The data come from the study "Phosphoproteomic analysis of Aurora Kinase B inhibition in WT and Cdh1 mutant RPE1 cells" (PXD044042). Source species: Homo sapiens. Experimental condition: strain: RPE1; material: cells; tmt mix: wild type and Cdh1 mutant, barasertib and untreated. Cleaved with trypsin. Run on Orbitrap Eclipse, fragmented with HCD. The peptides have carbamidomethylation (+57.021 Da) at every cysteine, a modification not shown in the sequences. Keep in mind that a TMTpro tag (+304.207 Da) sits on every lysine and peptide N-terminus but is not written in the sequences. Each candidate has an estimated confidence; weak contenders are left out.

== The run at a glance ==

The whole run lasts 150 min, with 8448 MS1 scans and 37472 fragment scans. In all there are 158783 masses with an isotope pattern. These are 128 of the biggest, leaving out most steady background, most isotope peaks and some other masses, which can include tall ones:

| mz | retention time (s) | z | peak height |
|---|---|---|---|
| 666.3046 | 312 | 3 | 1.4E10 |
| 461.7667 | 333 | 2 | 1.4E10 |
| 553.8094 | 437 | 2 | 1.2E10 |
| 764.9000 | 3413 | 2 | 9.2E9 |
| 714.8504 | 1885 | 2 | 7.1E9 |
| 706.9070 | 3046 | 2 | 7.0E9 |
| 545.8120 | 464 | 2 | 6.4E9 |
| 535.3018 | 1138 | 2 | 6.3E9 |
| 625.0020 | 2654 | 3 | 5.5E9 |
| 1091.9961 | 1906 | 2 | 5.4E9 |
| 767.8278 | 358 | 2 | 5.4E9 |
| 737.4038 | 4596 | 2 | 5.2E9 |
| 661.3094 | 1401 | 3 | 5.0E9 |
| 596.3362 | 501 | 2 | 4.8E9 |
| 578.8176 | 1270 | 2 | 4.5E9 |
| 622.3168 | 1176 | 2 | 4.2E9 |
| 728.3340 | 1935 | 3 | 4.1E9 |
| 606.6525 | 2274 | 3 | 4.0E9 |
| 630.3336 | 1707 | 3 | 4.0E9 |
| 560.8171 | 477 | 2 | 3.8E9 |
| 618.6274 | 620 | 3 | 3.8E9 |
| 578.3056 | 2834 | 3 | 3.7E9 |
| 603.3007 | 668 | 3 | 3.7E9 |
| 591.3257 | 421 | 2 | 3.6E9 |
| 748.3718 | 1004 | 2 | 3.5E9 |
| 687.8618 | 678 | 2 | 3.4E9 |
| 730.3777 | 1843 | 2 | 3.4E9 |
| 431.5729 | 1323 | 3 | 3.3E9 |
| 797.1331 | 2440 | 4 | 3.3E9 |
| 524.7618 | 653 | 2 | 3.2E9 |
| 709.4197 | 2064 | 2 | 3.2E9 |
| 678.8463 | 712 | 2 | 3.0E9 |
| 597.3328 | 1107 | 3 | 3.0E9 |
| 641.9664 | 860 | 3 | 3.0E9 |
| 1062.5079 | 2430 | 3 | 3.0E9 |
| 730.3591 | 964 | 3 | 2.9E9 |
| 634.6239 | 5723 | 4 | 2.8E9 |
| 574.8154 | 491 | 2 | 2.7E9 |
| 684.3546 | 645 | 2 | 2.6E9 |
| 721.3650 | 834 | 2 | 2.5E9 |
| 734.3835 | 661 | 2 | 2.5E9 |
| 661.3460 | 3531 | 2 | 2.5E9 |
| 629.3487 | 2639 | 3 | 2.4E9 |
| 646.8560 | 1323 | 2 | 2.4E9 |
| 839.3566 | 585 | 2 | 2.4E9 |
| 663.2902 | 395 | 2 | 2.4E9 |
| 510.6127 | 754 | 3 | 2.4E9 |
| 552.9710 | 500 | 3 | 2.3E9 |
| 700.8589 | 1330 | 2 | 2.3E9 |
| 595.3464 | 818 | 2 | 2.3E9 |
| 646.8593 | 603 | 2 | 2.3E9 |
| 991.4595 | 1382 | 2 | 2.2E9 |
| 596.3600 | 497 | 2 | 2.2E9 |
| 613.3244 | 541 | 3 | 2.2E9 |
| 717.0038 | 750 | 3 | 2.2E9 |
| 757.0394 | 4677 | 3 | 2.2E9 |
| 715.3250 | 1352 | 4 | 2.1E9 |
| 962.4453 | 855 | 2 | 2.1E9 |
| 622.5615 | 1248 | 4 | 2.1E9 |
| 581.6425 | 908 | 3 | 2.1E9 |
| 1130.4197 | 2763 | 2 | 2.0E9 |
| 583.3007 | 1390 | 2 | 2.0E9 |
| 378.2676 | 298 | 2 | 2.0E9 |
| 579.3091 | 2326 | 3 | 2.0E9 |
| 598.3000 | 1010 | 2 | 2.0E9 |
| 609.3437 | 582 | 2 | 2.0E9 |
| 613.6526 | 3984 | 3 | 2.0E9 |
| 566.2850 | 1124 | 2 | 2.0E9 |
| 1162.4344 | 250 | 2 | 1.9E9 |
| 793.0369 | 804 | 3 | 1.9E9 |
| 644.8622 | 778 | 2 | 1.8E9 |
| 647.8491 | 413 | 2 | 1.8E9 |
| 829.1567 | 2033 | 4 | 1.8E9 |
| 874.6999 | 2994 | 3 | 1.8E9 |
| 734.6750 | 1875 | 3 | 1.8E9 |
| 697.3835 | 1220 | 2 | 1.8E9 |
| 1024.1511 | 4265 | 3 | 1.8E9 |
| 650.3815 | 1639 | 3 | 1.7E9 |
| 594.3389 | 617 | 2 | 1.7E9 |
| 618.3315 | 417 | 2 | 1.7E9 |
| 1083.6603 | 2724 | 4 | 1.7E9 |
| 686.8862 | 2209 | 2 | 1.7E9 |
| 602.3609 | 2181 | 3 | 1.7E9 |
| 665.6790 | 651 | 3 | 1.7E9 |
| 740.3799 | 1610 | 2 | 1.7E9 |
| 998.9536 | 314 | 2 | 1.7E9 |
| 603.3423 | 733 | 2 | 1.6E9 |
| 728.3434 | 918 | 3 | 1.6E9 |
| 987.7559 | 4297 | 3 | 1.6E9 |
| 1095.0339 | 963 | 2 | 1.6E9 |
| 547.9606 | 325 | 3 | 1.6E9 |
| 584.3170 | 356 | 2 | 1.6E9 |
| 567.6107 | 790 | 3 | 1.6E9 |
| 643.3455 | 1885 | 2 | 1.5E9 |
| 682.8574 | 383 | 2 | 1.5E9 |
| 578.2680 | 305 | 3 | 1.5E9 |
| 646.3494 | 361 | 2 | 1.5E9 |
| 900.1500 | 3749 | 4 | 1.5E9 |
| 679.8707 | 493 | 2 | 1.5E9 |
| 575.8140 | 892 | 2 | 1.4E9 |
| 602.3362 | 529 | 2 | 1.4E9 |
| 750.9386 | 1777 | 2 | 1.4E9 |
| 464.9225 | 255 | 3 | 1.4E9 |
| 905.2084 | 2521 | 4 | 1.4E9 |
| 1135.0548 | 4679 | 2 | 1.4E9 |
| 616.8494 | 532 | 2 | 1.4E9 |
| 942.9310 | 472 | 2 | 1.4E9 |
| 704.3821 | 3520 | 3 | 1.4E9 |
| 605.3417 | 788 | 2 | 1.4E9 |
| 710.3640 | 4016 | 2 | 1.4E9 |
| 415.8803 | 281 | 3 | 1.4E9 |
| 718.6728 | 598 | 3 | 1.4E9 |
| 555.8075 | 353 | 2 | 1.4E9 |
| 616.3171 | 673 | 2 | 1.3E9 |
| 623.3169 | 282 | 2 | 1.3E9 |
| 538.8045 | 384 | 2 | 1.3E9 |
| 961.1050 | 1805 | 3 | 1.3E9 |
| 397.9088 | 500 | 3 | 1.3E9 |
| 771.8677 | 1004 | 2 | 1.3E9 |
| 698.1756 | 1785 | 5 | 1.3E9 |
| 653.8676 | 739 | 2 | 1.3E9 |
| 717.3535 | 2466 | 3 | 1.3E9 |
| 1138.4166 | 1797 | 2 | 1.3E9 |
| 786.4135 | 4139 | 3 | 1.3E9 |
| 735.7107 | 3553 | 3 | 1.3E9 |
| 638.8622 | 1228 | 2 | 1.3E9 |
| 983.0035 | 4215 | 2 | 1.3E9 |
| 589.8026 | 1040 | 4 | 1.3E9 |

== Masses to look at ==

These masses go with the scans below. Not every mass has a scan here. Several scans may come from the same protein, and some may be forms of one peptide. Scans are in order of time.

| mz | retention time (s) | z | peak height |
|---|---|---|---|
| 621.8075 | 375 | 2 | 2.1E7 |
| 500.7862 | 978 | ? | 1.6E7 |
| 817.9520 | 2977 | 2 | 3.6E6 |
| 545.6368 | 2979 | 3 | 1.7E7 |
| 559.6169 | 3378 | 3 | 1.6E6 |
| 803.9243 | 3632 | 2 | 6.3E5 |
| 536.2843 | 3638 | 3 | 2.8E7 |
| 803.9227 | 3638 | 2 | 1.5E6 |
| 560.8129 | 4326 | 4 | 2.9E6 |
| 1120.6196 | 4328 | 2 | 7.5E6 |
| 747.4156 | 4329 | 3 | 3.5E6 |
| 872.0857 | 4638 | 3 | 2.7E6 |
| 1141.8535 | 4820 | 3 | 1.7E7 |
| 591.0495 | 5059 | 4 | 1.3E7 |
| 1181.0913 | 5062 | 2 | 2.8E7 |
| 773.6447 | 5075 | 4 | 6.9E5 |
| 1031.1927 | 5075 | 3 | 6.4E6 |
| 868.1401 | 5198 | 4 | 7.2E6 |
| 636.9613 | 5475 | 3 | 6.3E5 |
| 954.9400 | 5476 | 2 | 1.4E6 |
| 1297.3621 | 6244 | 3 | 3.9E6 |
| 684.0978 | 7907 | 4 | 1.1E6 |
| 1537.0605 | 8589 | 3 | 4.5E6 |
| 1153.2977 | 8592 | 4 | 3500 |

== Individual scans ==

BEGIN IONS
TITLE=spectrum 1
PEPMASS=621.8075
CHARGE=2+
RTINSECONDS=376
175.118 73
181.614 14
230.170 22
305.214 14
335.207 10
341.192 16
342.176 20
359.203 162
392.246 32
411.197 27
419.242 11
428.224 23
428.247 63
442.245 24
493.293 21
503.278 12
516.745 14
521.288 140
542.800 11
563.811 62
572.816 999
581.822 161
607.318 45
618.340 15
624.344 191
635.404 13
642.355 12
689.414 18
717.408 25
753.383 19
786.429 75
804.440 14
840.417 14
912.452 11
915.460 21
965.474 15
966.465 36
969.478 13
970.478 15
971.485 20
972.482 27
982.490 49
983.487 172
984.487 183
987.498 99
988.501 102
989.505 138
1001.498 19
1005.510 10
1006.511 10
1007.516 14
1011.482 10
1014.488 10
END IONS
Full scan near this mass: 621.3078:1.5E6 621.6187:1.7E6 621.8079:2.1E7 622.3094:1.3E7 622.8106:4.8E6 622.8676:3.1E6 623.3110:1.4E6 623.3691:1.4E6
Interpreted peaks: 175.12 [y1]; 359.20 [y3]; 392.25 [b1]; 521.29 [b2]; 618.34 [b3]; 717.41 [b4]; 341.19 [y3-H2O]; 342.18 [y3-NH3]; 428.22 [y4-H3PO4]; 624.34 [y6-H3PO4]; 753.38 [y7-H3PO4]; 503.28 [b2-H2O]; 786.43 [b5-H3PO4]; 493.29 [a2]; 689.41 [a4]; 572.82 [parent-H3PO4^2]; 305.21 [intact tag]
Sequences that fit:
#1 SEPVS[Phospho]PSR - very strong
Protein: Myocyte-specific enhancer factor 2D (MEF2D, Q14814)

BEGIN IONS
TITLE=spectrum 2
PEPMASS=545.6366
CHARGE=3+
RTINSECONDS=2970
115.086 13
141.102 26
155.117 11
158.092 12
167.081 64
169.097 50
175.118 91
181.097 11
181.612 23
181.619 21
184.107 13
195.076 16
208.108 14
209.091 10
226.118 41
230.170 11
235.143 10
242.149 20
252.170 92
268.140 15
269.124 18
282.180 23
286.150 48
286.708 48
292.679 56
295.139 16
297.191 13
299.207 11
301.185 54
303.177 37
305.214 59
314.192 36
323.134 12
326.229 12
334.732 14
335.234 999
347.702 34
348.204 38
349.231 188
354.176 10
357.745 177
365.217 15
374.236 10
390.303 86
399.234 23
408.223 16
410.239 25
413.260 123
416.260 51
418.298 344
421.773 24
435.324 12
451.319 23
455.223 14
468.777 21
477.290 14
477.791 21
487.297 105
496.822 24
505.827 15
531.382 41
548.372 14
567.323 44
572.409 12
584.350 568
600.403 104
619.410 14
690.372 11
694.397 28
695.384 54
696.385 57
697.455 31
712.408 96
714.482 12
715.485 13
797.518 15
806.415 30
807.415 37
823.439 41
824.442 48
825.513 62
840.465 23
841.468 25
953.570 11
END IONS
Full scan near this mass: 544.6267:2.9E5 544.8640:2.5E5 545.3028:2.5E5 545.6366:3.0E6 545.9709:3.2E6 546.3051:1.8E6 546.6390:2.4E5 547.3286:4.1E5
Interpreted peaks: 175.12 [y1]; 303.18 [y2]; 416.26 [y3]; 487.30 [y4]; 584.35 [y5]; 292.68 [y5^2]; 712.41 [y6]; 840.47 [y7]; 418.30 [b1]; 531.38 [b2]; 158.09 [y1-NH3]; 286.15 [y2-NH3]; 399.23 [y3-NH3]; 567.32 [y5-NH3]; 695.38 [y6-NH3]; 823.44 [y7-NH3]; 600.40 [b3-H3PO4]; 697.46 [b4-H3PO4]; 825.51 [b5-H3PO4]; 953.57 [b6-H3PO4]; 390.30 [a1]; 282.18 [int(PAL)]; 354.18 [int(PQQ)]; 410.24 [int(QPAL)]; 305.21 [intact tag]; 841.47 [y7+i]
Sequences that fit:
#1 LLS[Phospho]PQQPALQR - very strong
Protein: Myocyte-specific enhancer factor 2D (MEF2D, Q14814)

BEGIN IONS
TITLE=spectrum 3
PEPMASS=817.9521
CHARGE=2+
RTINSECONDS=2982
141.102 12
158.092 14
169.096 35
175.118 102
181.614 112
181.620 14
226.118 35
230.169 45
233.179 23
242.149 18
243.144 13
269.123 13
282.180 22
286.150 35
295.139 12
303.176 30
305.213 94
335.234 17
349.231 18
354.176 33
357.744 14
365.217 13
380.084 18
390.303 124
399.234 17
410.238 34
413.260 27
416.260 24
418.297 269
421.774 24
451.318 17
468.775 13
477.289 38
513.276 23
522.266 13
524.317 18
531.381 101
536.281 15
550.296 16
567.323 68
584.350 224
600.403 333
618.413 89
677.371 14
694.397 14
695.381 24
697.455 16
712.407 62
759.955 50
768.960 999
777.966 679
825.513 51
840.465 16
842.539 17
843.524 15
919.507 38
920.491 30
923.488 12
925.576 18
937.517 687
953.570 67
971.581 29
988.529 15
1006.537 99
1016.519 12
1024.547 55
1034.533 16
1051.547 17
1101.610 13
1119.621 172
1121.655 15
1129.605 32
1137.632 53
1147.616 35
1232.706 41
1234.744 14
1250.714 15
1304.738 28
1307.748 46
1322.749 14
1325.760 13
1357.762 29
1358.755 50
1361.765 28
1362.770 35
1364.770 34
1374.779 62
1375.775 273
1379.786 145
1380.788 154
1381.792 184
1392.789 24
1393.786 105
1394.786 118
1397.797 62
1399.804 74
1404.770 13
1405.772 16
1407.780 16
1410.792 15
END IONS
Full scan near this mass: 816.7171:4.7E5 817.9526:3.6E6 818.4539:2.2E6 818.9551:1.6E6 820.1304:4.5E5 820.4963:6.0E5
Same neutral mass as scan 2, at another charge and at about the same time. The peaks in common include scan 2's b1, b2, y1, y2, y3, y5, y6 and y7.
Interpreted peaks: 175.12 [y1]; 303.18 [y2]; 416.26 [y3]; 584.35 [y5]; 712.41 [y6]; 840.47 [y7]; 937.52 [y8]; 418.30 [b1]; 531.38 [b2]; 923.49 [b5]; 1051.55 [b6]; 158.09 [y1-NH3]; 286.15 [y2-NH3]; 399.23 [y3-NH3]; 567.32 [y5-NH3]; 695.38 [y6-NH3]; 920.49 [y8-NH3]; 1006.54 [y9-H3PO4]; 1119.62 [y10-H3PO4]; 600.40 [b3-H3PO4]; 697.46 [b4-H3PO4]; 825.51 [b5-H3PO4]; 953.57 [b6-H3PO4]; 1121.66 [b8-H3PO4]; 1234.74 [b9-H3PO4]; 390.30 [a1]; 768.96 [parent-H3PO4^2]; 141.10 [int(PA-CO)]; 169.10 [int(PA)]; 226.12 [int(PQ)]; 242.15 [int(LQ)]; 282.18 [int(PAL)]; 354.18 [int(PQQ)]; 410.24 [int(QPAL)]; 522.27 [int(PQQPA)]; 305.21 [intact tag]
Sequences that fit:
#1 LLS[Phospho]PQQPALQR - very strong
Protein: Myocyte-specific enhancer factor 2D (MEF2D, Q14814)

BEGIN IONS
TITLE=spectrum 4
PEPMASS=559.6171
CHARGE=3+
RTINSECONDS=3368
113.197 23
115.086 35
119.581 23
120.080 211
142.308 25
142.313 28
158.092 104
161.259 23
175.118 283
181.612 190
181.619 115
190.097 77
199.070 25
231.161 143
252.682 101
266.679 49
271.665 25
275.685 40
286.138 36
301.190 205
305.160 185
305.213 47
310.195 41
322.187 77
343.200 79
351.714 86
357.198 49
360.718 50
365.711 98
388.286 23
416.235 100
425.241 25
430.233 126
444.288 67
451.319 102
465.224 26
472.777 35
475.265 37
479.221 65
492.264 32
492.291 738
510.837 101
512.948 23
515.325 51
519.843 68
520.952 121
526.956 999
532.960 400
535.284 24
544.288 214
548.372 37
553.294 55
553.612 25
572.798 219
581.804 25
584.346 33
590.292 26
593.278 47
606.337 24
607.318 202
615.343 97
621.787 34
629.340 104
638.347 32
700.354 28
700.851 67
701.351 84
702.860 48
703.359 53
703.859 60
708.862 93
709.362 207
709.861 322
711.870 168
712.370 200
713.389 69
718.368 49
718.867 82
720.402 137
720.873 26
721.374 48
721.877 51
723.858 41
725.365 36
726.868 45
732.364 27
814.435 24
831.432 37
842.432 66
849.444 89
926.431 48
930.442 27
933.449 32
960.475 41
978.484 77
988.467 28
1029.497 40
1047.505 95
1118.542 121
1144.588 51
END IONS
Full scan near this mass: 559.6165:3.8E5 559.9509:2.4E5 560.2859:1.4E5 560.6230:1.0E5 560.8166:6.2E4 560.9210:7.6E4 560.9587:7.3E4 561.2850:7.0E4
Interpreted peaks: 175.12 [y1]; 322.19 [y2]; 492.29 [y4]; 607.32 [y5]; 720.40 [y6]; 849.44 [y7]; 978.48 [y8]; 231.16 [b1^2]; 266.68 [b2^2]; 479.22 [b5^2]; 593.28 [b7^2]; 621.79 [b8^2]; 158.09 [y1-NH3]; 305.16 [y2-NH3]; 475.27 [y4-NH3]; 590.29 [y5-NH3]; 831.43 [y7-H2O]; 960.48 [y8-H2O]; 1047.51 [y9-H3PO4]; 1118.54 [y10-H3PO4]; 515.33 [b2-NH3]; 301.19 [b3-H3PO4^2]; 365.71 [b4-H3PO4^2]; 430.23 [b5-H3PO4^2]; 544.29 [b7-H3PO4^2]; 1144.59 [b8-H3PO4]; 572.80 [b8-H3PO4^2]; 629.34 [b9-H3PO4^2]; 526.96 [parent-H3PO4^3]; 553.61 [parent-H2O^3]; 286.14 [int(LDG)]; 120.08 [imm(F)]; 305.21 [intact tag]
Sequences that fit:
#1 RAS[Phospho]EELDGLFR - very strong
Protein: Myocyte-specific enhancer factor 2D (MEF2D, Q14814)

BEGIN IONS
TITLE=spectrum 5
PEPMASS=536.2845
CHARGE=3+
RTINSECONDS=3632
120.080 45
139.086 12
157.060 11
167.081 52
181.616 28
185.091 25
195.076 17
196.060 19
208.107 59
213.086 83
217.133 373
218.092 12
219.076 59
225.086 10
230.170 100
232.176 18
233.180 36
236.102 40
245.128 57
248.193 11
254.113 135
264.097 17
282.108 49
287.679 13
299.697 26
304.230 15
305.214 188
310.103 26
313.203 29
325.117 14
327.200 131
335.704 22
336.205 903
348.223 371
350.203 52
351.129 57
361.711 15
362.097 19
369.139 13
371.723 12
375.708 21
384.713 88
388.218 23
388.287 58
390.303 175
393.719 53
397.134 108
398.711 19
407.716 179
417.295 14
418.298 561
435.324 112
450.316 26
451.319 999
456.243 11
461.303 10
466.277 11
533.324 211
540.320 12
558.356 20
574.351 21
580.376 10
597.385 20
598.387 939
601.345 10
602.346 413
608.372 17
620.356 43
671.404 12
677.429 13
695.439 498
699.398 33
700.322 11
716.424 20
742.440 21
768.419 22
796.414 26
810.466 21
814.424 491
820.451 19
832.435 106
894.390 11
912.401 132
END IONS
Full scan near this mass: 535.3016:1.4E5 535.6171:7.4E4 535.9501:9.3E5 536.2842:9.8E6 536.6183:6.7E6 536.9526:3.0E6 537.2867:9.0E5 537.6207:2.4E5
Interpreted peaks: 451.32 [y1]; 598.39 [y2]; 299.70 [y2^2]; 695.44 [y3]; 348.22 [y3^2]; 810.47 [y4]; 418.30 [b1]; 533.32 [b2]; 700.32 [b3]; 912.40 [b5]; 580.38 [y2-H2O]; 677.43 [y3-H2O]; 602.35 [b3-H3PO4]; 699.40 [b4-H3PO4]; 814.42 [b5-H3PO4]; 894.39 [b5-H2O]; 390.30 [a1]; 185.09 [int(PD-CO)]; 213.09 [int(PD)]; 217.13 [int(PF-CO)]; 245.13 [int(PF)]; 120.08 [imm(F)]; 305.21 [intact tag]
Sequences that fit:
#1 LDS[Phospho]PDPFK - very strong
Protein: Epidermal growth factor receptor substrate 15 (EPS15, P42566)

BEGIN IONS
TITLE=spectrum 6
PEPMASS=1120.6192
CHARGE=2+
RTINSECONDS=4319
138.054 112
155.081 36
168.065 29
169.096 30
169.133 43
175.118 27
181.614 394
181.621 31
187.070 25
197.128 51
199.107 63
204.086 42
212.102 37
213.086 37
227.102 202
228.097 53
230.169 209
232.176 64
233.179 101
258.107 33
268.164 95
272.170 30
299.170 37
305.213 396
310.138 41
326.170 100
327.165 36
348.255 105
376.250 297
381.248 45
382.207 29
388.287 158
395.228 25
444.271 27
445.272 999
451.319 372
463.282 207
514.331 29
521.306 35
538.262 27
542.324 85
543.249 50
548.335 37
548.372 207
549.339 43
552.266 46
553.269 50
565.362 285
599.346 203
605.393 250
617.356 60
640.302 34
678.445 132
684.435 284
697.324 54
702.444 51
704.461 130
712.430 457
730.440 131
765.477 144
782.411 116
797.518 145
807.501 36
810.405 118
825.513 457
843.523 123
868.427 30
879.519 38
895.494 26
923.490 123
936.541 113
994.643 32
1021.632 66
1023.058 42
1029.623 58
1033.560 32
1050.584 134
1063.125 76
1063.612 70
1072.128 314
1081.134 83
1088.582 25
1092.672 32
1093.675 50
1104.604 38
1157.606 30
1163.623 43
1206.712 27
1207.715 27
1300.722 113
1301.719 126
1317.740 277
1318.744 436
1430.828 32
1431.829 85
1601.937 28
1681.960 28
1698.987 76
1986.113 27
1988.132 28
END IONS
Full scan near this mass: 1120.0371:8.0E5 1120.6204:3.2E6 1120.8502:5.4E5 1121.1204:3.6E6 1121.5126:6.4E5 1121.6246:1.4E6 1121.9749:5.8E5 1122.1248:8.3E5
Interpreted peaks: 451.32 [y1]; 565.36 [y2]; 678.45 [y3]; 765.48 [y4]; 879.52 [y5]; 936.54 [y6]; 1050.58 [y7]; 1317.74 [y10]; 1430.83 [y11]; 376.25 [b1]; 543.25 [b2]; 640.30 [b3]; 697.32 [b4]; 810.41 [b5]; 923.49 [b6]; 548.34 [y2-NH3]; 1033.56 [y7-NH3]; 1104.60 [y8-NH3]; 1300.72 [y10-NH3]; 445.27 [b2-H3PO4]; 542.32 [b3-H3PO4]; 599.35 [b4-H3PO4]; 712.43 [b5-H3PO4]; 825.51 [b6-H3PO4]; 1021.63 [b8-H3PO4]; 1092.67 [b9-H3PO4]; 1206.71 [b10-H3PO4]; 348.26 [a1]; 782.41 [a5]; 895.49 [a6]; 155.08 [int(PG)]; 169.13 [int(PV-CO)]; 197.13 [int(PV)]; 268.16 [int(PGL)]; 381.25 [int(PGLL)]; 382.21 [int(PVAN)]; 553.27 [int(PVANGN)]; 305.21 [intact tag]; 1207.72 [b10-H3PO4+i]; 1301.72 [y10-NH3+i]; 1318.74 [y10+i]
Sequences that fit:
#1 AS[Phospho]PGLLPVANGNSLNK - very strong
Protein: Myocyte-specific enhancer factor 2D (MEF2D, Q14814)

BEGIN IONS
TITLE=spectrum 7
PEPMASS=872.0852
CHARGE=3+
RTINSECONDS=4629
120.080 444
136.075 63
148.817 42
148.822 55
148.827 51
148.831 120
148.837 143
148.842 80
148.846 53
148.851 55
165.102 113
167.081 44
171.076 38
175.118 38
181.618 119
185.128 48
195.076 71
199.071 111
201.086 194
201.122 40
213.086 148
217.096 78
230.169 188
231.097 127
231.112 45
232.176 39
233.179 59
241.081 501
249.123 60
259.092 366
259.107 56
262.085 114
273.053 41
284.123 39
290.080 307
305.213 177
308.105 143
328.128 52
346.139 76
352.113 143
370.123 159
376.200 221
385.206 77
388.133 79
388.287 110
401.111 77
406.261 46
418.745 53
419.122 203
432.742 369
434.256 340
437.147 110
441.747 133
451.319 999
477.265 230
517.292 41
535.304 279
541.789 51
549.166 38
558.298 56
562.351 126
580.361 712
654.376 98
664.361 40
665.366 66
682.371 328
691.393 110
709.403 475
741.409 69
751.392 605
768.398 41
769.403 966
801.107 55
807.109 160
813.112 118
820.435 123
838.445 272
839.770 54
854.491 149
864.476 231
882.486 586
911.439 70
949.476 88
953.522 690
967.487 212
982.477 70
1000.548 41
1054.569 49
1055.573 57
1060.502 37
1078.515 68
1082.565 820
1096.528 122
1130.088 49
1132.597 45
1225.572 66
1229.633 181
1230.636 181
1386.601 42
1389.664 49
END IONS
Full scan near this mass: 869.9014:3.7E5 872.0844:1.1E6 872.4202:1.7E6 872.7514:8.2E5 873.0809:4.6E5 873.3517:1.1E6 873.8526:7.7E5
Interpreted peaks: 451.32 [y1]; 580.36 [y2]; 709.40 [y3]; 838.45 [y4]; 967.49 [y5]; 1096.53 [y6]; 1225.57 [y7]; 434.26 [b1]; 535.30 [b2]; 682.37 [b3]; 769.40 [b4]; 882.49 [b5]; 953.52 [b6]; 1082.57 [b7]; 1229.63 [b8]; 1389.66 [b9]; 562.35 [y2-H2O]; 691.39 [y3-H2O]; 820.44 [y4-H2O]; 949.48 [y5-H2O]; 1078.52 [y6-H2O]; 517.29 [b2-H2O]; 664.36 [b3-H2O]; 751.39 [b4-H2O]; 864.48 [b5-H2O]; 406.26 [a1]; 654.38 [a3]; 741.41 [a4]; 854.49 [a5]; 1054.57 [a7]; 185.13 [int(LA)]; 201.09 [int(AE)]; 201.12 [int(SL)]; 231.10 [int(EE-CO)]; 231.11 [int(TF-H2O)]; 241.08 [int(EE-H2O)]; 249.12 [int(TF)]; 259.09 [int(EE)]; 262.09 [int(CE-CO)]; 290.08 [int(CE)]; 308.11 [int(FC)]; 370.12 [int(EEE-H2O)]; 388.13 [int(EEE)]; 401.11 [int(CEE-H2O)]; 419.12 [int(CEE)]; 437.15 [int(EFC)]; 120.08 [imm(F)]; 305.21 [intact tag]; 1055.57 [a7+i]; 1230.64 [b8+i]
Sequences that fit:
#1 ETFSLAEFCEEEEEEK - very strong
Protein: Protein FAM114A2 (FAM114A2, Q9NRY5)

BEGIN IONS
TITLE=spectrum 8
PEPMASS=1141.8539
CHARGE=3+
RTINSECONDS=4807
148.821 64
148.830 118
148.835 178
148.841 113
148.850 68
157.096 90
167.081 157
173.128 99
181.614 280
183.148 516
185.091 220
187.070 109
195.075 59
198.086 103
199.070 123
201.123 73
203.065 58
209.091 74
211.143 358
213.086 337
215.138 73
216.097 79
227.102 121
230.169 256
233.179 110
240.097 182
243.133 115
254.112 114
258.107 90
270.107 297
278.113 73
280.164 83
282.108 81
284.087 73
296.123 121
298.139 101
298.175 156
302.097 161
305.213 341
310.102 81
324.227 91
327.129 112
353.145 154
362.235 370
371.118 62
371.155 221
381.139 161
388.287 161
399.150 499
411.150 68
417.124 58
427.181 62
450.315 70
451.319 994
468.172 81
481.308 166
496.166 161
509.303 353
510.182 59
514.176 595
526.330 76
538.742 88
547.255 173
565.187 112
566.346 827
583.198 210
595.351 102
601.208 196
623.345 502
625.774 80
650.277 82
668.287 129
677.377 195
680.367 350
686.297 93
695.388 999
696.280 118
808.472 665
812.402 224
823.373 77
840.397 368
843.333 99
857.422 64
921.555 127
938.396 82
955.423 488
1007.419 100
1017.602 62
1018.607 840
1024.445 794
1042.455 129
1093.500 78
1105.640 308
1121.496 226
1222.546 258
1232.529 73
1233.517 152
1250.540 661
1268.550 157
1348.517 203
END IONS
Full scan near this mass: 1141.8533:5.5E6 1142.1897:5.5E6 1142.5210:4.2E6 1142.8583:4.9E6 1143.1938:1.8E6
Interpreted peaks: 451.32 [y1]; 566.35 [y2]; 695.39 [y3]; 808.47 [y4]; 921.56 [y5]; 1018.61 [y6]; 1105.64 [y7]; 362.24 [b1]; 509.30 [b2]; 623.35 [b3]; 680.37 [b4]; 840.40 [b5]; 955.42 [b6]; 1348.52 [b9]; 677.38 [y3-H2O]; 823.37 [b5-NH3]; 938.40 [b6-NH3]; 1024.45 [b7-H3PO4]; 1121.50 [b8-H3PO4]; 1250.54 [b9-H3PO4]; 481.31 [a2]; 595.35 [a3]; 812.40 [a5]; 157.10 [int(SP-CO)]; 167.08 [int(SP-H2O)]; 173.13 [int(SL-CO)]; 183.15 [int(PL-CO)]; 185.09 [int(SP)]; 187.07 [int(GE)]; 198.09 [int(QS-H2O)]; 201.12 [int(SL)]; 203.07 [int(DS)]; 209.09 [int(PE-H2O)]; 211.14 [int(PL)]; 213.09 [int(PD)]; 215.14 [int(LE-CO)]; 216.10 [int(QS)]; 227.10 [int(PE)]; 240.10 [int(EQ-H2O)]; 243.13 [int(LE)]; 258.11 [int(EQ)]; 270.11 [int(PDG)]; 280.16 [int(SPL-H2O)]; 284.09 [int(DGE-H2O)]; 298.18 [int(SPL)]; 302.10 [int(DGE)]; 324.23 [int(PLL)]; 399.15 [int(EPDG)]; 417.12 [int(DGED)]; 514.18 [int(PDGED)]; 601.21 [int(PDGEDS)]; 305.21 [intact tag]
Sequences that fit:
#1 GFNGCDS[Phospho]PEPDGEDSLEQSPLLEDK - strong
Protein: Myocyte-specific enhancer factor 2D (MEF2D, Q14814)

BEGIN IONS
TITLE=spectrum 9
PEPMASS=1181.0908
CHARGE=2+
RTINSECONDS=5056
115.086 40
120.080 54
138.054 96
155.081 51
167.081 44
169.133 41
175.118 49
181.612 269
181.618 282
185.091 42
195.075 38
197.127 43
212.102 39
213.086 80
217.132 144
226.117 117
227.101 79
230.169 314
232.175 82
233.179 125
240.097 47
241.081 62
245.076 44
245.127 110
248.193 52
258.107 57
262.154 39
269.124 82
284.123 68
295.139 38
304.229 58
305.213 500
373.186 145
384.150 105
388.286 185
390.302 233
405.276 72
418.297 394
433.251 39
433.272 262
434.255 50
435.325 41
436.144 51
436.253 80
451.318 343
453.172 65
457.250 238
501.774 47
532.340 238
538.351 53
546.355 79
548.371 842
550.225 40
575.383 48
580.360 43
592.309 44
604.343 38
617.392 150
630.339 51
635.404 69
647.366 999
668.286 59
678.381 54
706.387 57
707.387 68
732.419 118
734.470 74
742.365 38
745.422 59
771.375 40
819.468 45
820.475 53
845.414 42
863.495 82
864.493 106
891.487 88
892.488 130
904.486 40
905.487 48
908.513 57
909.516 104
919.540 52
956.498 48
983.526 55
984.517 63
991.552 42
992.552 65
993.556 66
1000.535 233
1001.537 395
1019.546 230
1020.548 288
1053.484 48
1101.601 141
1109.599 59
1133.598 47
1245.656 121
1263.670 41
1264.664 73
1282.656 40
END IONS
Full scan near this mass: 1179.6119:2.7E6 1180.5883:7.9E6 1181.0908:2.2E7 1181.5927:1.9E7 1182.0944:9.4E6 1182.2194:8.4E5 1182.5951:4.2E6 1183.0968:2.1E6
Interpreted peaks: 451.32 [y1]; 548.37 [y2]; 418.30 [b1]; 532.34 [b2]; 647.37 [b3]; 891.49 [b5]; 1019.55 [b6]; 1263.67 [b8]; 617.39 [y3-H3PO4]; 732.42 [y4-H3PO4]; 1000.54 [y7-H3PO4]; 630.34 [b3-NH3]; 1001.54 [b6-H2O]; 1245.66 [b8-H2O]; 390.30 [a1]; 863.50 [a5]; 991.55 [a6]; 269.12 [int(PGN)]; 373.19 [int(PFQ)]; 384.15 [int(PGND)]; 120.08 [imm(F)]; 305.21 [intact tag]; 1020.55 [b6+i]
Sequences that fit:
#1 LNDPFQPFPGNDS[Phospho]PK - very strong
Protein: Epidermal growth factor receptor substrate 15 (EPS15, P42566)

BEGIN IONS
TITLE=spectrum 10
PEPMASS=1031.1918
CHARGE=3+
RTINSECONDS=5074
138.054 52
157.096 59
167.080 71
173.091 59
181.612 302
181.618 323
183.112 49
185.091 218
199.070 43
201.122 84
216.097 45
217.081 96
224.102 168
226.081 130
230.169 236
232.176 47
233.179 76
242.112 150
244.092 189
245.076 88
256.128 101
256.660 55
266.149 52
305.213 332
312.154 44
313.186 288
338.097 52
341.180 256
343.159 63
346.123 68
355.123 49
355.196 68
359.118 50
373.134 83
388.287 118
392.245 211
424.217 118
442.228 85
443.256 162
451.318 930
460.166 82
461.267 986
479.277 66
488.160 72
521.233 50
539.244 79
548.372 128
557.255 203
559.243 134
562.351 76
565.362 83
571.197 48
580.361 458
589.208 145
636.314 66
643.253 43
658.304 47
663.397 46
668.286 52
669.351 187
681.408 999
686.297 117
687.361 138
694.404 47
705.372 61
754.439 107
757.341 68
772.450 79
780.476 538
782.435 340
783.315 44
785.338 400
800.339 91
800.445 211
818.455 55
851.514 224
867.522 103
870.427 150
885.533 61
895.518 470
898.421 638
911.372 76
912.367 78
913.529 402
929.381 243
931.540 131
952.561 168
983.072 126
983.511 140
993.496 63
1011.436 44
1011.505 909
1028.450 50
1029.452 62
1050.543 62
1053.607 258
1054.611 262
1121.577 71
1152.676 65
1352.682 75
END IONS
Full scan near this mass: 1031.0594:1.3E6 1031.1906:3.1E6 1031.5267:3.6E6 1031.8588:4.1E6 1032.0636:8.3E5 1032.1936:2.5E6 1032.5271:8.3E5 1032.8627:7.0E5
Interpreted peaks: 451.32 [y1]; 580.36 [y2]; 681.41 [y3]; 780.48 [y4]; 851.51 [y5]; 952.56 [y6]; 1053.61 [y7]; 1152.68 [y8]; 392.25 [b1]; 559.24 [b2]; 785.34 [b4]; 898.42 [b5]; 1011.51 [b6]; 562.35 [y2-H2O]; 663.40 [y3-H2O]; 461.27 [b2-H3PO4]; 687.36 [b4-H3PO4]; 800.45 [b5-H3PO4]; 913.53 [b6-H3PO4]; 993.50 [b6-H2O]; 757.34 [a4]; 870.43 [a5]; 983.51 [a6]; 157.10 [int(GV)]; 167.08 [int(PS-H2O)]; 173.09 [int(TA)]; 183.11 [int(VT-H2O)]; 185.09 [int(PS)]; 199.07 [int(TD-H2O)]; 201.12 [int(VT)]; 216.10 [int(EN-CO)]; 217.08 [int(TD)]; 224.10 [int(PSG-H2O)]; 226.08 [int(EN-H2O)]; 242.11 [int(PSG)]; 244.09 [int(EN)]; 245.08 [int(DE)]; 341.18 [int(PSGV)]; 343.16 [int(NEV)]; 346.12 [int(TDE)]; 355.12 [int(ENE-H2O)]; 355.20 [int(LPSG)]; 359.12 [int(DEN)]; 373.13 [int(ENE)]; 442.23 [int(PSGVT)]; 460.17 [int(TDEN)]; 488.16 [int(DENE)]; 557.26 [int(PSGVTD)]; 305.21 [intact tag]; 1054.61 [y7+i]
Sequences that fit:
#1 SS[Phospho]PELLPSGVTDENEVTTAVTEK - very strong
Protein: Epidermal growth factor receptor substrate 15 (EPS15, P42566)

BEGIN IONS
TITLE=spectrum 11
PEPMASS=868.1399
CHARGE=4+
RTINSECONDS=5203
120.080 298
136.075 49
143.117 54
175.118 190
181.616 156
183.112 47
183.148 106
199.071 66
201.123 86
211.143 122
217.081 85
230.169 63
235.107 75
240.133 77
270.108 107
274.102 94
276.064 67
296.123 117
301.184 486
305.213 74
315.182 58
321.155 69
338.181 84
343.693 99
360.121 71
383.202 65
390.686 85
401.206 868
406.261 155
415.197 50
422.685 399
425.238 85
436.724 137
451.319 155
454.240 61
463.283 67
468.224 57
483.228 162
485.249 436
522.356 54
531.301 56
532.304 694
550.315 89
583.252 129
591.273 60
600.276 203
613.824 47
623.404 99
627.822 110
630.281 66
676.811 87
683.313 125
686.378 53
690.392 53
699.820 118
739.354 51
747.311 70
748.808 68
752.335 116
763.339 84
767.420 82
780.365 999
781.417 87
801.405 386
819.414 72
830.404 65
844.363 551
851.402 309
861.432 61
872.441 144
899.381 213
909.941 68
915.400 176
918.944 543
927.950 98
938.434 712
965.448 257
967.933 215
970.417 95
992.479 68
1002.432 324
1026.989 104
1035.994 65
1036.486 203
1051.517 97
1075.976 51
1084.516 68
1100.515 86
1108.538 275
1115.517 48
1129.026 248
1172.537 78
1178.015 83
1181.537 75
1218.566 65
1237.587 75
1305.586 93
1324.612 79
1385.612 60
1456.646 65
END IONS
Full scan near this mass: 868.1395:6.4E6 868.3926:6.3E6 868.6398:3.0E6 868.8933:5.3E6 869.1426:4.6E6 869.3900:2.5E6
Interpreted peaks: 175.12 [y1]; 338.18 [y2]; 485.25 [y3]; 600.28 [y4]; 747.31 [y5]; 844.36 [y6]; 422.69 [y6^2]; 915.40 [y7]; 1002.43 [y8]; 1115.52 [y9]; 1172.54 [y10]; 406.26 [b1]; 463.28 [b2]; 630.28 [b3]; 899.38 [b6]; 970.42 [b7]; 676.81 [b10^2]; 830.40 [b13^2]; 967.93 [b15^2]; 1178.02 [b19^2]; 321.16 [y2-NH3]; 468.22 [y3-NH3]; 583.25 [y4-NH3]; 683.31 [y5-CH4SO]; 780.37 [y6-CH4SO]; 390.69 [y6-CH4SO^2]; 851.40 [y7-CH4SO]; 938.43 [y8-CH4SO]; 1051.52 [y9-CH4SO]; 1108.54 [y10-CH4SO]; 1237.59 [y11-CH4SO]; 1324.61 [y12-CH4SO]; 532.30 [b3-H3PO4]; 686.38 [b5-H3PO4]; 801.41 [b6-H3PO4]; 872.44 [b7-H3PO4]; 627.82 [b10-H3PO4^2]; 781.42 [b13-H3PO4^2]; 861.43 [b14-H3PO4^2]; 918.94 [b15-H3PO4^2]; 992.48 [b16-H3PO4^2]; 1035.99 [b17-H3PO4^2]; 1075.98 [b17-H2O^2]; 1100.52 [b18-H3PO4^2]; 1129.03 [b19-H3PO4^2]; 183.11 [int(LS-H2O)]; 183.15 [int(PL-CO)]; 199.07 [int(SE-H2O)]; 201.12 [int(LS)]; 211.14 [int(PL)]; 217.08 [int(SE)]; 235.11 [int(FS)]; 270.11 [int(PGD)]; 274.10 [int(SEG)]; 276.06 [int(CD)]; 360.12 [int(PM[Oxidation]D)]; 383.20 [int(PER)]; 454.24 [int(APER)]; 690.39 [int(PERPPL)]; 120.08 [imm(F)]; 136.08 [imm(Y)]; 305.21 [intact tag]
Sequences that fit:
#1 TGS[Phospho]PGDAPERPPLCDFSEGLSAPM[Oxidation]DFYR - very strong
Protein: Pleckstrin homology domain-containing family M member 2 (PLEKHM2, Q8IWE5)

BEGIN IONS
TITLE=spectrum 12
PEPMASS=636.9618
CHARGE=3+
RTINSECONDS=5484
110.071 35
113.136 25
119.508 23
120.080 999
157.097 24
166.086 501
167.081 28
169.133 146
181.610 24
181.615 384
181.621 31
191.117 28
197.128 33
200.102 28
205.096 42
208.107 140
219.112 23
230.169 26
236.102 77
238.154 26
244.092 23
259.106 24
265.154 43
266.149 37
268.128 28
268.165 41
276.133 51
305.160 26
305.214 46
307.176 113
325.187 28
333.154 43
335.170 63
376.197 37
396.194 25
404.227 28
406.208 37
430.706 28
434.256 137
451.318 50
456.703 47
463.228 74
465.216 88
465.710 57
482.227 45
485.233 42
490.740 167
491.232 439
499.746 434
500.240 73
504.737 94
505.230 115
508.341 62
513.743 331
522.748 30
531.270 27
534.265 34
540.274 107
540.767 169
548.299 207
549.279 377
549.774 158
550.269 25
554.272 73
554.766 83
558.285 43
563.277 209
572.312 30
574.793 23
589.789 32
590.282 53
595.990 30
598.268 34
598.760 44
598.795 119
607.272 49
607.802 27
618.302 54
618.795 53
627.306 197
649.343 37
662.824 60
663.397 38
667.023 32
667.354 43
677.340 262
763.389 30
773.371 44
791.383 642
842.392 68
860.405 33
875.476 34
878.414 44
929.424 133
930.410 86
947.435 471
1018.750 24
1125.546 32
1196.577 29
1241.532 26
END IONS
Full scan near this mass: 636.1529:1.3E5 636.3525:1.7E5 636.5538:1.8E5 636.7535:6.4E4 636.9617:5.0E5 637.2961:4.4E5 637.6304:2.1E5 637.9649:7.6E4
Interpreted peaks: 166.09 [y1]; 265.15 [y2]; 540.27 [y5]; 434.26 [b1]; 548.30 [b2]; 677.34 [b3]; 791.38 [b4]; 878.41 [b5]; 1241.53 [b8]; 531.27 [b2-NH3]; 773.37 [b4-H2O]; 860.41 [b5-H2O]; 947.44 [b6-H3PO4]; 649.34 [a3]; 763.39 [a4]; 200.10 [int(AGA)]; 268.17 [int(PVA)]; 276.13 [int(GAF)]; 325.19 [int(PVAG)]; 333.15 [int(GAFG)]; 120.08 [imm(F)]; 305.21 [intact tag]
Sequences that fit:
#1 ENENSS[Phospho]PVAGAFGVF - strong
Protein: Protein FAM114A2 (FAM114A2, Q9NRY5)

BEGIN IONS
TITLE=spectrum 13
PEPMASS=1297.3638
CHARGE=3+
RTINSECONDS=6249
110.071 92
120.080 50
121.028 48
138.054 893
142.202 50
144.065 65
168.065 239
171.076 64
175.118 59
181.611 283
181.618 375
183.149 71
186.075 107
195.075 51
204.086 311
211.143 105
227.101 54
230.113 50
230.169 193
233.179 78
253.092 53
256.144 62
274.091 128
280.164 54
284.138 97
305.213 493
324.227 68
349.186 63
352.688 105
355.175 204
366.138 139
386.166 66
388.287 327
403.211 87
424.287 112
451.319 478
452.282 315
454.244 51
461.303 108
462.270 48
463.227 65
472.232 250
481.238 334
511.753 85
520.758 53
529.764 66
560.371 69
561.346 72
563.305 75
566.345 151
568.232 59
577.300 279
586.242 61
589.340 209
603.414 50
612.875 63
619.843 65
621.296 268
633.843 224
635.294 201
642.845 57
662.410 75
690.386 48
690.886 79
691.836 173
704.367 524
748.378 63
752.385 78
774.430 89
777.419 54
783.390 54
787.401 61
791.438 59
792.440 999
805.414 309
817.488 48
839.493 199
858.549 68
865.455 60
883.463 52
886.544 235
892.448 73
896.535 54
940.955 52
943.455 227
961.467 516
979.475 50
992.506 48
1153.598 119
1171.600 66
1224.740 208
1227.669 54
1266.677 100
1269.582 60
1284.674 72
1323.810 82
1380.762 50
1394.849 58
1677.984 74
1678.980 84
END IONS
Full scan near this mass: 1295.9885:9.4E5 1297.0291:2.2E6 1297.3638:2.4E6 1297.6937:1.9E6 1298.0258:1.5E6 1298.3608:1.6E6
Interpreted peaks: 451.32 [y1]; 566.35 [y2]; 792.44 [y4]; 1224.74 [y5]; 612.88 [y5^2]; 1323.81 [y6]; 662.41 [y6^2]; 1394.85 [y7]; 1677.98 [y9]; 839.49 [y9^2]; 452.28 [b1]; 589.34 [b2]; 704.37 [b3]; 352.69 [b3^2]; 805.41 [b4]; 403.21 [b4^2]; 892.45 [b5]; 1269.58 [b8]; 635.29 [b8^2]; 691.84 [b9^2]; 748.38 [b10^2]; 774.43 [y4-H2O]; 787.40 [b4-H2O]; 961.47 [b6-H3PO4]; 481.24 [b6-H3PO4^2]; 529.76 [b7-H3PO4^2]; 1171.60 [b8-H3PO4]; 642.85 [b9-H3PO4^2]; 865.46 [b14-H3PO4^2]; 940.96 [b15-H2O^2]; 424.29 [a1]; 561.35 [a2]; 777.42 [a4]; 183.15 [int(PL-CO)]; 211.14 [int(PL)]; 227.10 [int(PE)]; 230.11 [int(SAA)]; 253.09 [int(HD)]; 256.14 [int(PW-CO)]; 284.14 [int(PW)]; 324.23 [int(PLL)]; 355.18 [int(PWA)]; 454.24 [int(PWAV)]; 603.41 [int(AVK)]; 886.54 [int(PWAVK)]; 110.07 [imm(H)]; 120.08 [imm(F)]; 305.21 [intact tag]; 1678.98 [y9+i]
Sequences that fit:
#1 FHDTSS[Phospho]PLLISGTSAAELPWAVKPEDK selected as M+1 - very strong
Protein: Epidermal growth factor receptor substrate 15 (EPS15, P42566)

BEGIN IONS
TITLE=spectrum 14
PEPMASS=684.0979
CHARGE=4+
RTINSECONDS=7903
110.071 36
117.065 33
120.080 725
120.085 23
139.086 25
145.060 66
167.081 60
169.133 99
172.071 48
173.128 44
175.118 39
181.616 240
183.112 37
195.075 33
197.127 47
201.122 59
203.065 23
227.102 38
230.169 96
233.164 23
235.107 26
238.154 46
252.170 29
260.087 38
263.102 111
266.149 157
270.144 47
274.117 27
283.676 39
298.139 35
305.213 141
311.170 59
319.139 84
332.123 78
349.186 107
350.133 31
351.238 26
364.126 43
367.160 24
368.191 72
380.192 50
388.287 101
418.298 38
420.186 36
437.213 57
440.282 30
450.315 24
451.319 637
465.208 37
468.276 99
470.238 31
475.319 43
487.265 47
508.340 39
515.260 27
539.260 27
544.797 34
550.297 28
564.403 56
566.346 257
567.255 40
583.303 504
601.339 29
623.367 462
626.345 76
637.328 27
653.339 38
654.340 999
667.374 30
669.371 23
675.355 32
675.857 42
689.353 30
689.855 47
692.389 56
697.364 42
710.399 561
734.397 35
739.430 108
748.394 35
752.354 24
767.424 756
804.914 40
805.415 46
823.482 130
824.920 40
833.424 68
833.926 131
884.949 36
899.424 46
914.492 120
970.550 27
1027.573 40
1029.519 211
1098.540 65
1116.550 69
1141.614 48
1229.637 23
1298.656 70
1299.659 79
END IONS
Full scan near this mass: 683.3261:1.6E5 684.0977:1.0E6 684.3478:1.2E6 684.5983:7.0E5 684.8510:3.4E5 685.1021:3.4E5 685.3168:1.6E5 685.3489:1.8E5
Interpreted peaks: 451.32 [y1]; 566.35 [y2]; 283.68 [y2^2]; 623.37 [y3]; 710.40 [y4]; 823.48 [y5]; 970.55 [y6]; 1027.57 [y7]; 1141.61 [y8]; 669.37 [y10^2]; 468.28 [b1]; 583.30 [b2]; 654.34 [b3]; 767.42 [b4]; 914.49 [b5]; 1029.52 [b6]; 1116.55 [b7]; 1229.64 [b8]; 692.39 [y4-H2O]; 1098.54 [b7-H2O]; 1298.66 [b9-H3PO4]; 440.28 [a1]; 626.35 [a3]; 739.43 [a4]; 117.07 [int(SG-CO)]; 145.06 [int(SG)]; 169.13 [int(PV-CO)]; 172.07 [int(NG)]; 173.13 [int(SL-CO)]; 183.11 [int(SL-H2O)]; 197.13 [int(PV)]; 201.12 [int(SL)]; 203.07 [int(DS)]; 235.11 [int(FD-CO)]; 260.09 [int(SGD)]; 263.10 [int(FD)]; 311.17 [int(PVN)]; 319.14 [int(NGF)]; 332.12 [int(FDS-H2O)]; 350.13 [int(FDS)]; 364.13 [int(S[Phospho]PV)]; 368.19 [int(PVNG)]; 515.26 [int(PVNGF)]; 120.08 [imm(F)]; 305.21 [intact tag]; 1299.66 [b9-H3PO4+i]
Sequences that fit:
#1 YDAIFDSLS[Phospho]PVNGFLSGDK - very strong
Protein: Epidermal growth factor receptor substrate 15 (EPS15, P42566)

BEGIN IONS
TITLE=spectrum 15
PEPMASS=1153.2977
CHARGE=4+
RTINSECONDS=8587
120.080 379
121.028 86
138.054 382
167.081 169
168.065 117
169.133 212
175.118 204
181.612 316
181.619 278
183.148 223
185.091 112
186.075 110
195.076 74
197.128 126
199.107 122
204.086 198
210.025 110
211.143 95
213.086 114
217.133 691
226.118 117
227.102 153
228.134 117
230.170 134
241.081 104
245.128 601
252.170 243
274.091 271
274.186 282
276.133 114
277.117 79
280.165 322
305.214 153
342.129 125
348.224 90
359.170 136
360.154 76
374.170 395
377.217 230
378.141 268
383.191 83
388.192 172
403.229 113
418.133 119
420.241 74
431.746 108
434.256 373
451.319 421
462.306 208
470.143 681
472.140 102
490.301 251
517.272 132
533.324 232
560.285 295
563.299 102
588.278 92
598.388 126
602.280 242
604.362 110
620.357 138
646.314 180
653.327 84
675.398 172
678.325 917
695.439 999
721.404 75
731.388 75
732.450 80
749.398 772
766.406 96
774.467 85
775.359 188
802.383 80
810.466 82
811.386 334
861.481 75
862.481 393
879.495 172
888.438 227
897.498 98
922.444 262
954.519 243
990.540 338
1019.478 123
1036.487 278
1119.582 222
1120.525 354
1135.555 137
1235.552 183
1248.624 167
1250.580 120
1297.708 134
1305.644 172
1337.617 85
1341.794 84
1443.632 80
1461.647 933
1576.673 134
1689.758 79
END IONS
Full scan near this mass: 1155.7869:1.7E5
Interpreted peaks: 451.32 [y1]; 598.39 [y2]; 695.44 [y3]; 348.22 [y3^2]; 810.47 [y4]; 897.50 [y5]; 954.52 [y6]; 1297.71 [y9]; 434.26 [b1]; 563.30 [b2]; 678.33 [b3]; 922.44 [b5]; 1036.49 [b6]; 1135.56 [b7]; 1250.58 [b8]; 1337.62 [b9]; 879.50 [y5-H2O]; 342.13 [int(EDP)]; 359.17 [int(PFN)]; 360.15 [int(DPF)]; 383.19 [int(PVAD)]; 120.08 [imm(F)]; 305.21 [intact tag]
Sequences that fit:
#1 EEDPFNVDSS[Phospho]SLTGPVADTNLDFFQSDPFVGSDPFK selected as M+1 - very weak
#2 EEDPFNVDSSS[Phospho]LTGPVADTNLDFFQSDPFVGSDPFK selected as M+1 - very weak
#3 EEDPFNVDSSSLTGPVADTNLDFFQS[Phospho]DPFVGSDPFK selected as M+1 - very weak
#4 EEDPFNVDSSSLT[Phospho]GPVADTNLDFFQSDPFVGSDPFK selected as M+1 - very weak
Protein: Epidermal growth factor receptor substrate 15 (EPS15, P42566), if the peptide is right

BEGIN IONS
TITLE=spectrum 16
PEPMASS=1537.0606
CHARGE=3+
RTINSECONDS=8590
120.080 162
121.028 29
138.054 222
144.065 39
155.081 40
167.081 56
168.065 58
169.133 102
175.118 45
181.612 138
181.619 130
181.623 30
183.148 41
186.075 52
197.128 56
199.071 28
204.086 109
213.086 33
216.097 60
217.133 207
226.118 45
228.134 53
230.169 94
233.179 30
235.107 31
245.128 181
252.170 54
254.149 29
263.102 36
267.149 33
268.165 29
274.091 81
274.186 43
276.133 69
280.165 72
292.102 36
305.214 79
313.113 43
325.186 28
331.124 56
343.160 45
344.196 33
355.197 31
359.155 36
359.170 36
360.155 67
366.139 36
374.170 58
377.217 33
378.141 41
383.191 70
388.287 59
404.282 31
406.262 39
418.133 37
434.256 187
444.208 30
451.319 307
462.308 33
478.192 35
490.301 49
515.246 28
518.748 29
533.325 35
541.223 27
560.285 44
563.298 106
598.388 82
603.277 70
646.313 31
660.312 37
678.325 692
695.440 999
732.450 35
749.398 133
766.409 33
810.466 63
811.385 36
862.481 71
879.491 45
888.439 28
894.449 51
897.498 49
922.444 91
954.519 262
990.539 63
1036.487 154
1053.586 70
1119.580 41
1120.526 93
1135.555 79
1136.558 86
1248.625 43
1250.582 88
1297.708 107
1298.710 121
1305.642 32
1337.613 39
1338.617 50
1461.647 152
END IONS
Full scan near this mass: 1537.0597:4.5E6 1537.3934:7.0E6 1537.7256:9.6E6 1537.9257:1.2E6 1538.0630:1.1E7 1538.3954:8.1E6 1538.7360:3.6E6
Interpreted peaks: 451.32 [y1]; 598.39 [y2]; 695.44 [y3]; 810.47 [y4]; 897.50 [y5]; 954.52 [y6]; 1053.59 [y7]; 1297.71 [y9]; 434.26 [b1]; 563.30 [b2]; 678.33 [b3]; 922.44 [b5]; 1036.49 [b6]; 1135.56 [b7]; 1250.58 [b8]; 1337.61 [b9]; 879.49 [y5-H2O]; 660.31 [b3-H2O]; 406.26 [a1]; 894.45 [a5]; 155.08 [int(GP)]; 169.13 [int(PV-CO)]; 197.13 [int(PV)]; 213.09 [int(DP)]; 216.10 [int(TN)]; 217.13 [int(PF-CO)]; 228.13 [int(NL)]; 235.11 [int(DF-CO)]; 245.13 [int(PF)]; 254.15 [int(GPV)]; 263.10 [int(DF)]; 268.17 [int(PVA)]; 276.13 [int(FQ)]; 313.11 [int(DTN-H2O)]; 325.19 [int(GPVA)]; 331.12 [int(DTN)]; 343.16 [int(NLD)]; 344.20 [int(PFV)]; 355.20 [int(TGPV)]; 359.16 [int(VGSD)]; 359.17 [int(PFN)]; 360.16 [int(DPF)]; 383.19 [int(PVAD)]; 444.21 [int(DTNL)]; 603.28 [int(PFVGSD)]; 120.08 [imm(F)]; 305.21 [intact tag]; 1136.56 [b7+i]; 1298.71 [y9+i]; 1338.62 [b9+i]
Sequences that fit:
#1 EEDPFNVDSSSLTGPVADTNLDFFQS[Phospho]DPFVGSDPFK - very weak
#2 EEDPFNVDSS[Phospho]SLTGPVADTNLDFFQSDPFVGSDPFK - very weak
#3 EEDPFNVDSSS[Phospho]LTGPVADTNLDFFQSDPFVGSDPFK - very weak
#4 EEDPFNVDSSSLT[Phospho]GPVADTNLDFFQSDPFVGSDPFK - very weak
Protein: Epidermal growth factor receptor substrate 15 (EPS15, P42566), if the peptide is right

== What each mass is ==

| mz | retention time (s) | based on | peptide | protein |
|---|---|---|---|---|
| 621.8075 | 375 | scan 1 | SEPVS[Phospho]PSR | MEF2D |
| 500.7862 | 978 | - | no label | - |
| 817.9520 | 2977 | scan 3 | LLS[Phospho]PQQPALQR | MEF2D |
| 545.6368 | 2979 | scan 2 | LLS[Phospho]PQQPALQR | MEF2D |
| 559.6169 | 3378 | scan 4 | RAS[Phospho]EELDGLFR | MEF2D |
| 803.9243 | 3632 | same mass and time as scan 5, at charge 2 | LDS[Phospho]PDPFK | EPS15 |
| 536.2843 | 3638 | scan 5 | LDS[Phospho]PDPFK | EPS15 |
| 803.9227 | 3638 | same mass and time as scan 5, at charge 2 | LDS[Phospho]PDPFK | EPS15 |
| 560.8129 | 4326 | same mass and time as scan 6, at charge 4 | AS[Phospho]PGLLPVANGNSLNK | MEF2D |
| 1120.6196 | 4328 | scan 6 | AS[Phospho]PGLLPVANGNSLNK | MEF2D |
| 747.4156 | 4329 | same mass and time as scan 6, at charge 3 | AS[Phospho]PGLLPVANGNSLNK | MEF2D |
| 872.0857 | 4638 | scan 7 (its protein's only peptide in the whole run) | ETFSLAEFCEEEEEEK | FAM114A2 (rests on one peptide) |
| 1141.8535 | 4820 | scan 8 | GFNGCDS[Phospho]PEPDGEDSLEQSPLLEDK | MEF2D |
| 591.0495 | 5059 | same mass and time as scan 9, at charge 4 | LNDPFQPFPGNDS[Phospho]PK | EPS15 |
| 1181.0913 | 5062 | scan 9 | LNDPFQPFPGNDS[Phospho]PK | EPS15 |
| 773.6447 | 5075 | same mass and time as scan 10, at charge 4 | SS[Phospho]PELLPSGVTDENEVTTAVTEK | EPS15 |
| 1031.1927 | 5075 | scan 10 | SS[Phospho]PELLPSGVTDENEVTTAVTEK | EPS15 |
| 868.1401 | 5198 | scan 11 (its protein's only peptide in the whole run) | TGS[Phospho]PGDAPERPPLCDFSEGLSAPM[Oxidation]DFYR | PLEKHM2 (rests on one peptide) |
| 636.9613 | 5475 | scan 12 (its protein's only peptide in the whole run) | ENENSS[Phospho]PVAGAFGVF | FAM114A2 (rests on one peptide) |
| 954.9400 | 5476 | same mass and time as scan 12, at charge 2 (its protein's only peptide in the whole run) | ENENSS[Phospho]PVAGAFGVF | FAM114A2 (rests on one peptide) |
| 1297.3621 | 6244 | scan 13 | FHDTSS[Phospho]PLLISGTSAAELPWAVKPEDK selected as M+1 | EPS15 |
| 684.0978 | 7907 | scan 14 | YDAIFDSLS[Phospho]PVNGFLSGDK | EPS15 |
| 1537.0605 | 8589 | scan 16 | EEDPFNVDSSSLTGPVADTNLDFFQS[Phospho]DPFVGSDPFK (only a guess) | EPS15, if the peptide is right |
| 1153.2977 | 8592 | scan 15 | EEDPFNVDSS[Phospho]SLTGPVADTNLDFFQSDPFVGSDPFK selected as M+1 (only a guess) | EPS15, if the peptide is right |

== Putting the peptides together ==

- Scans 1, 2, 3, 4, 6 and 8: 5 peptides of Myocyte-specific enhancer factor 2D (MEF2D, Q14814). These scans cover residues 92-116, 119-129, 178-188, 230-245 and 440-447 of its 521 residues.
- Scans 5, 9, 10, 13 and 14: 5 peptides of Epidermal growth factor receptor substrate 15 (EPS15, P42566). These scans cover residues 103-129, 132-150, 562-584 and 794-816 of its 896 residues. Scans 15 and 16 may belong here too.
- Scans 7 and 12: 2 peptides of Protein FAM114A2 (FAM114A2, Q9NRY5). These scans cover residues 141-155 and 288-303 of its 505 residues.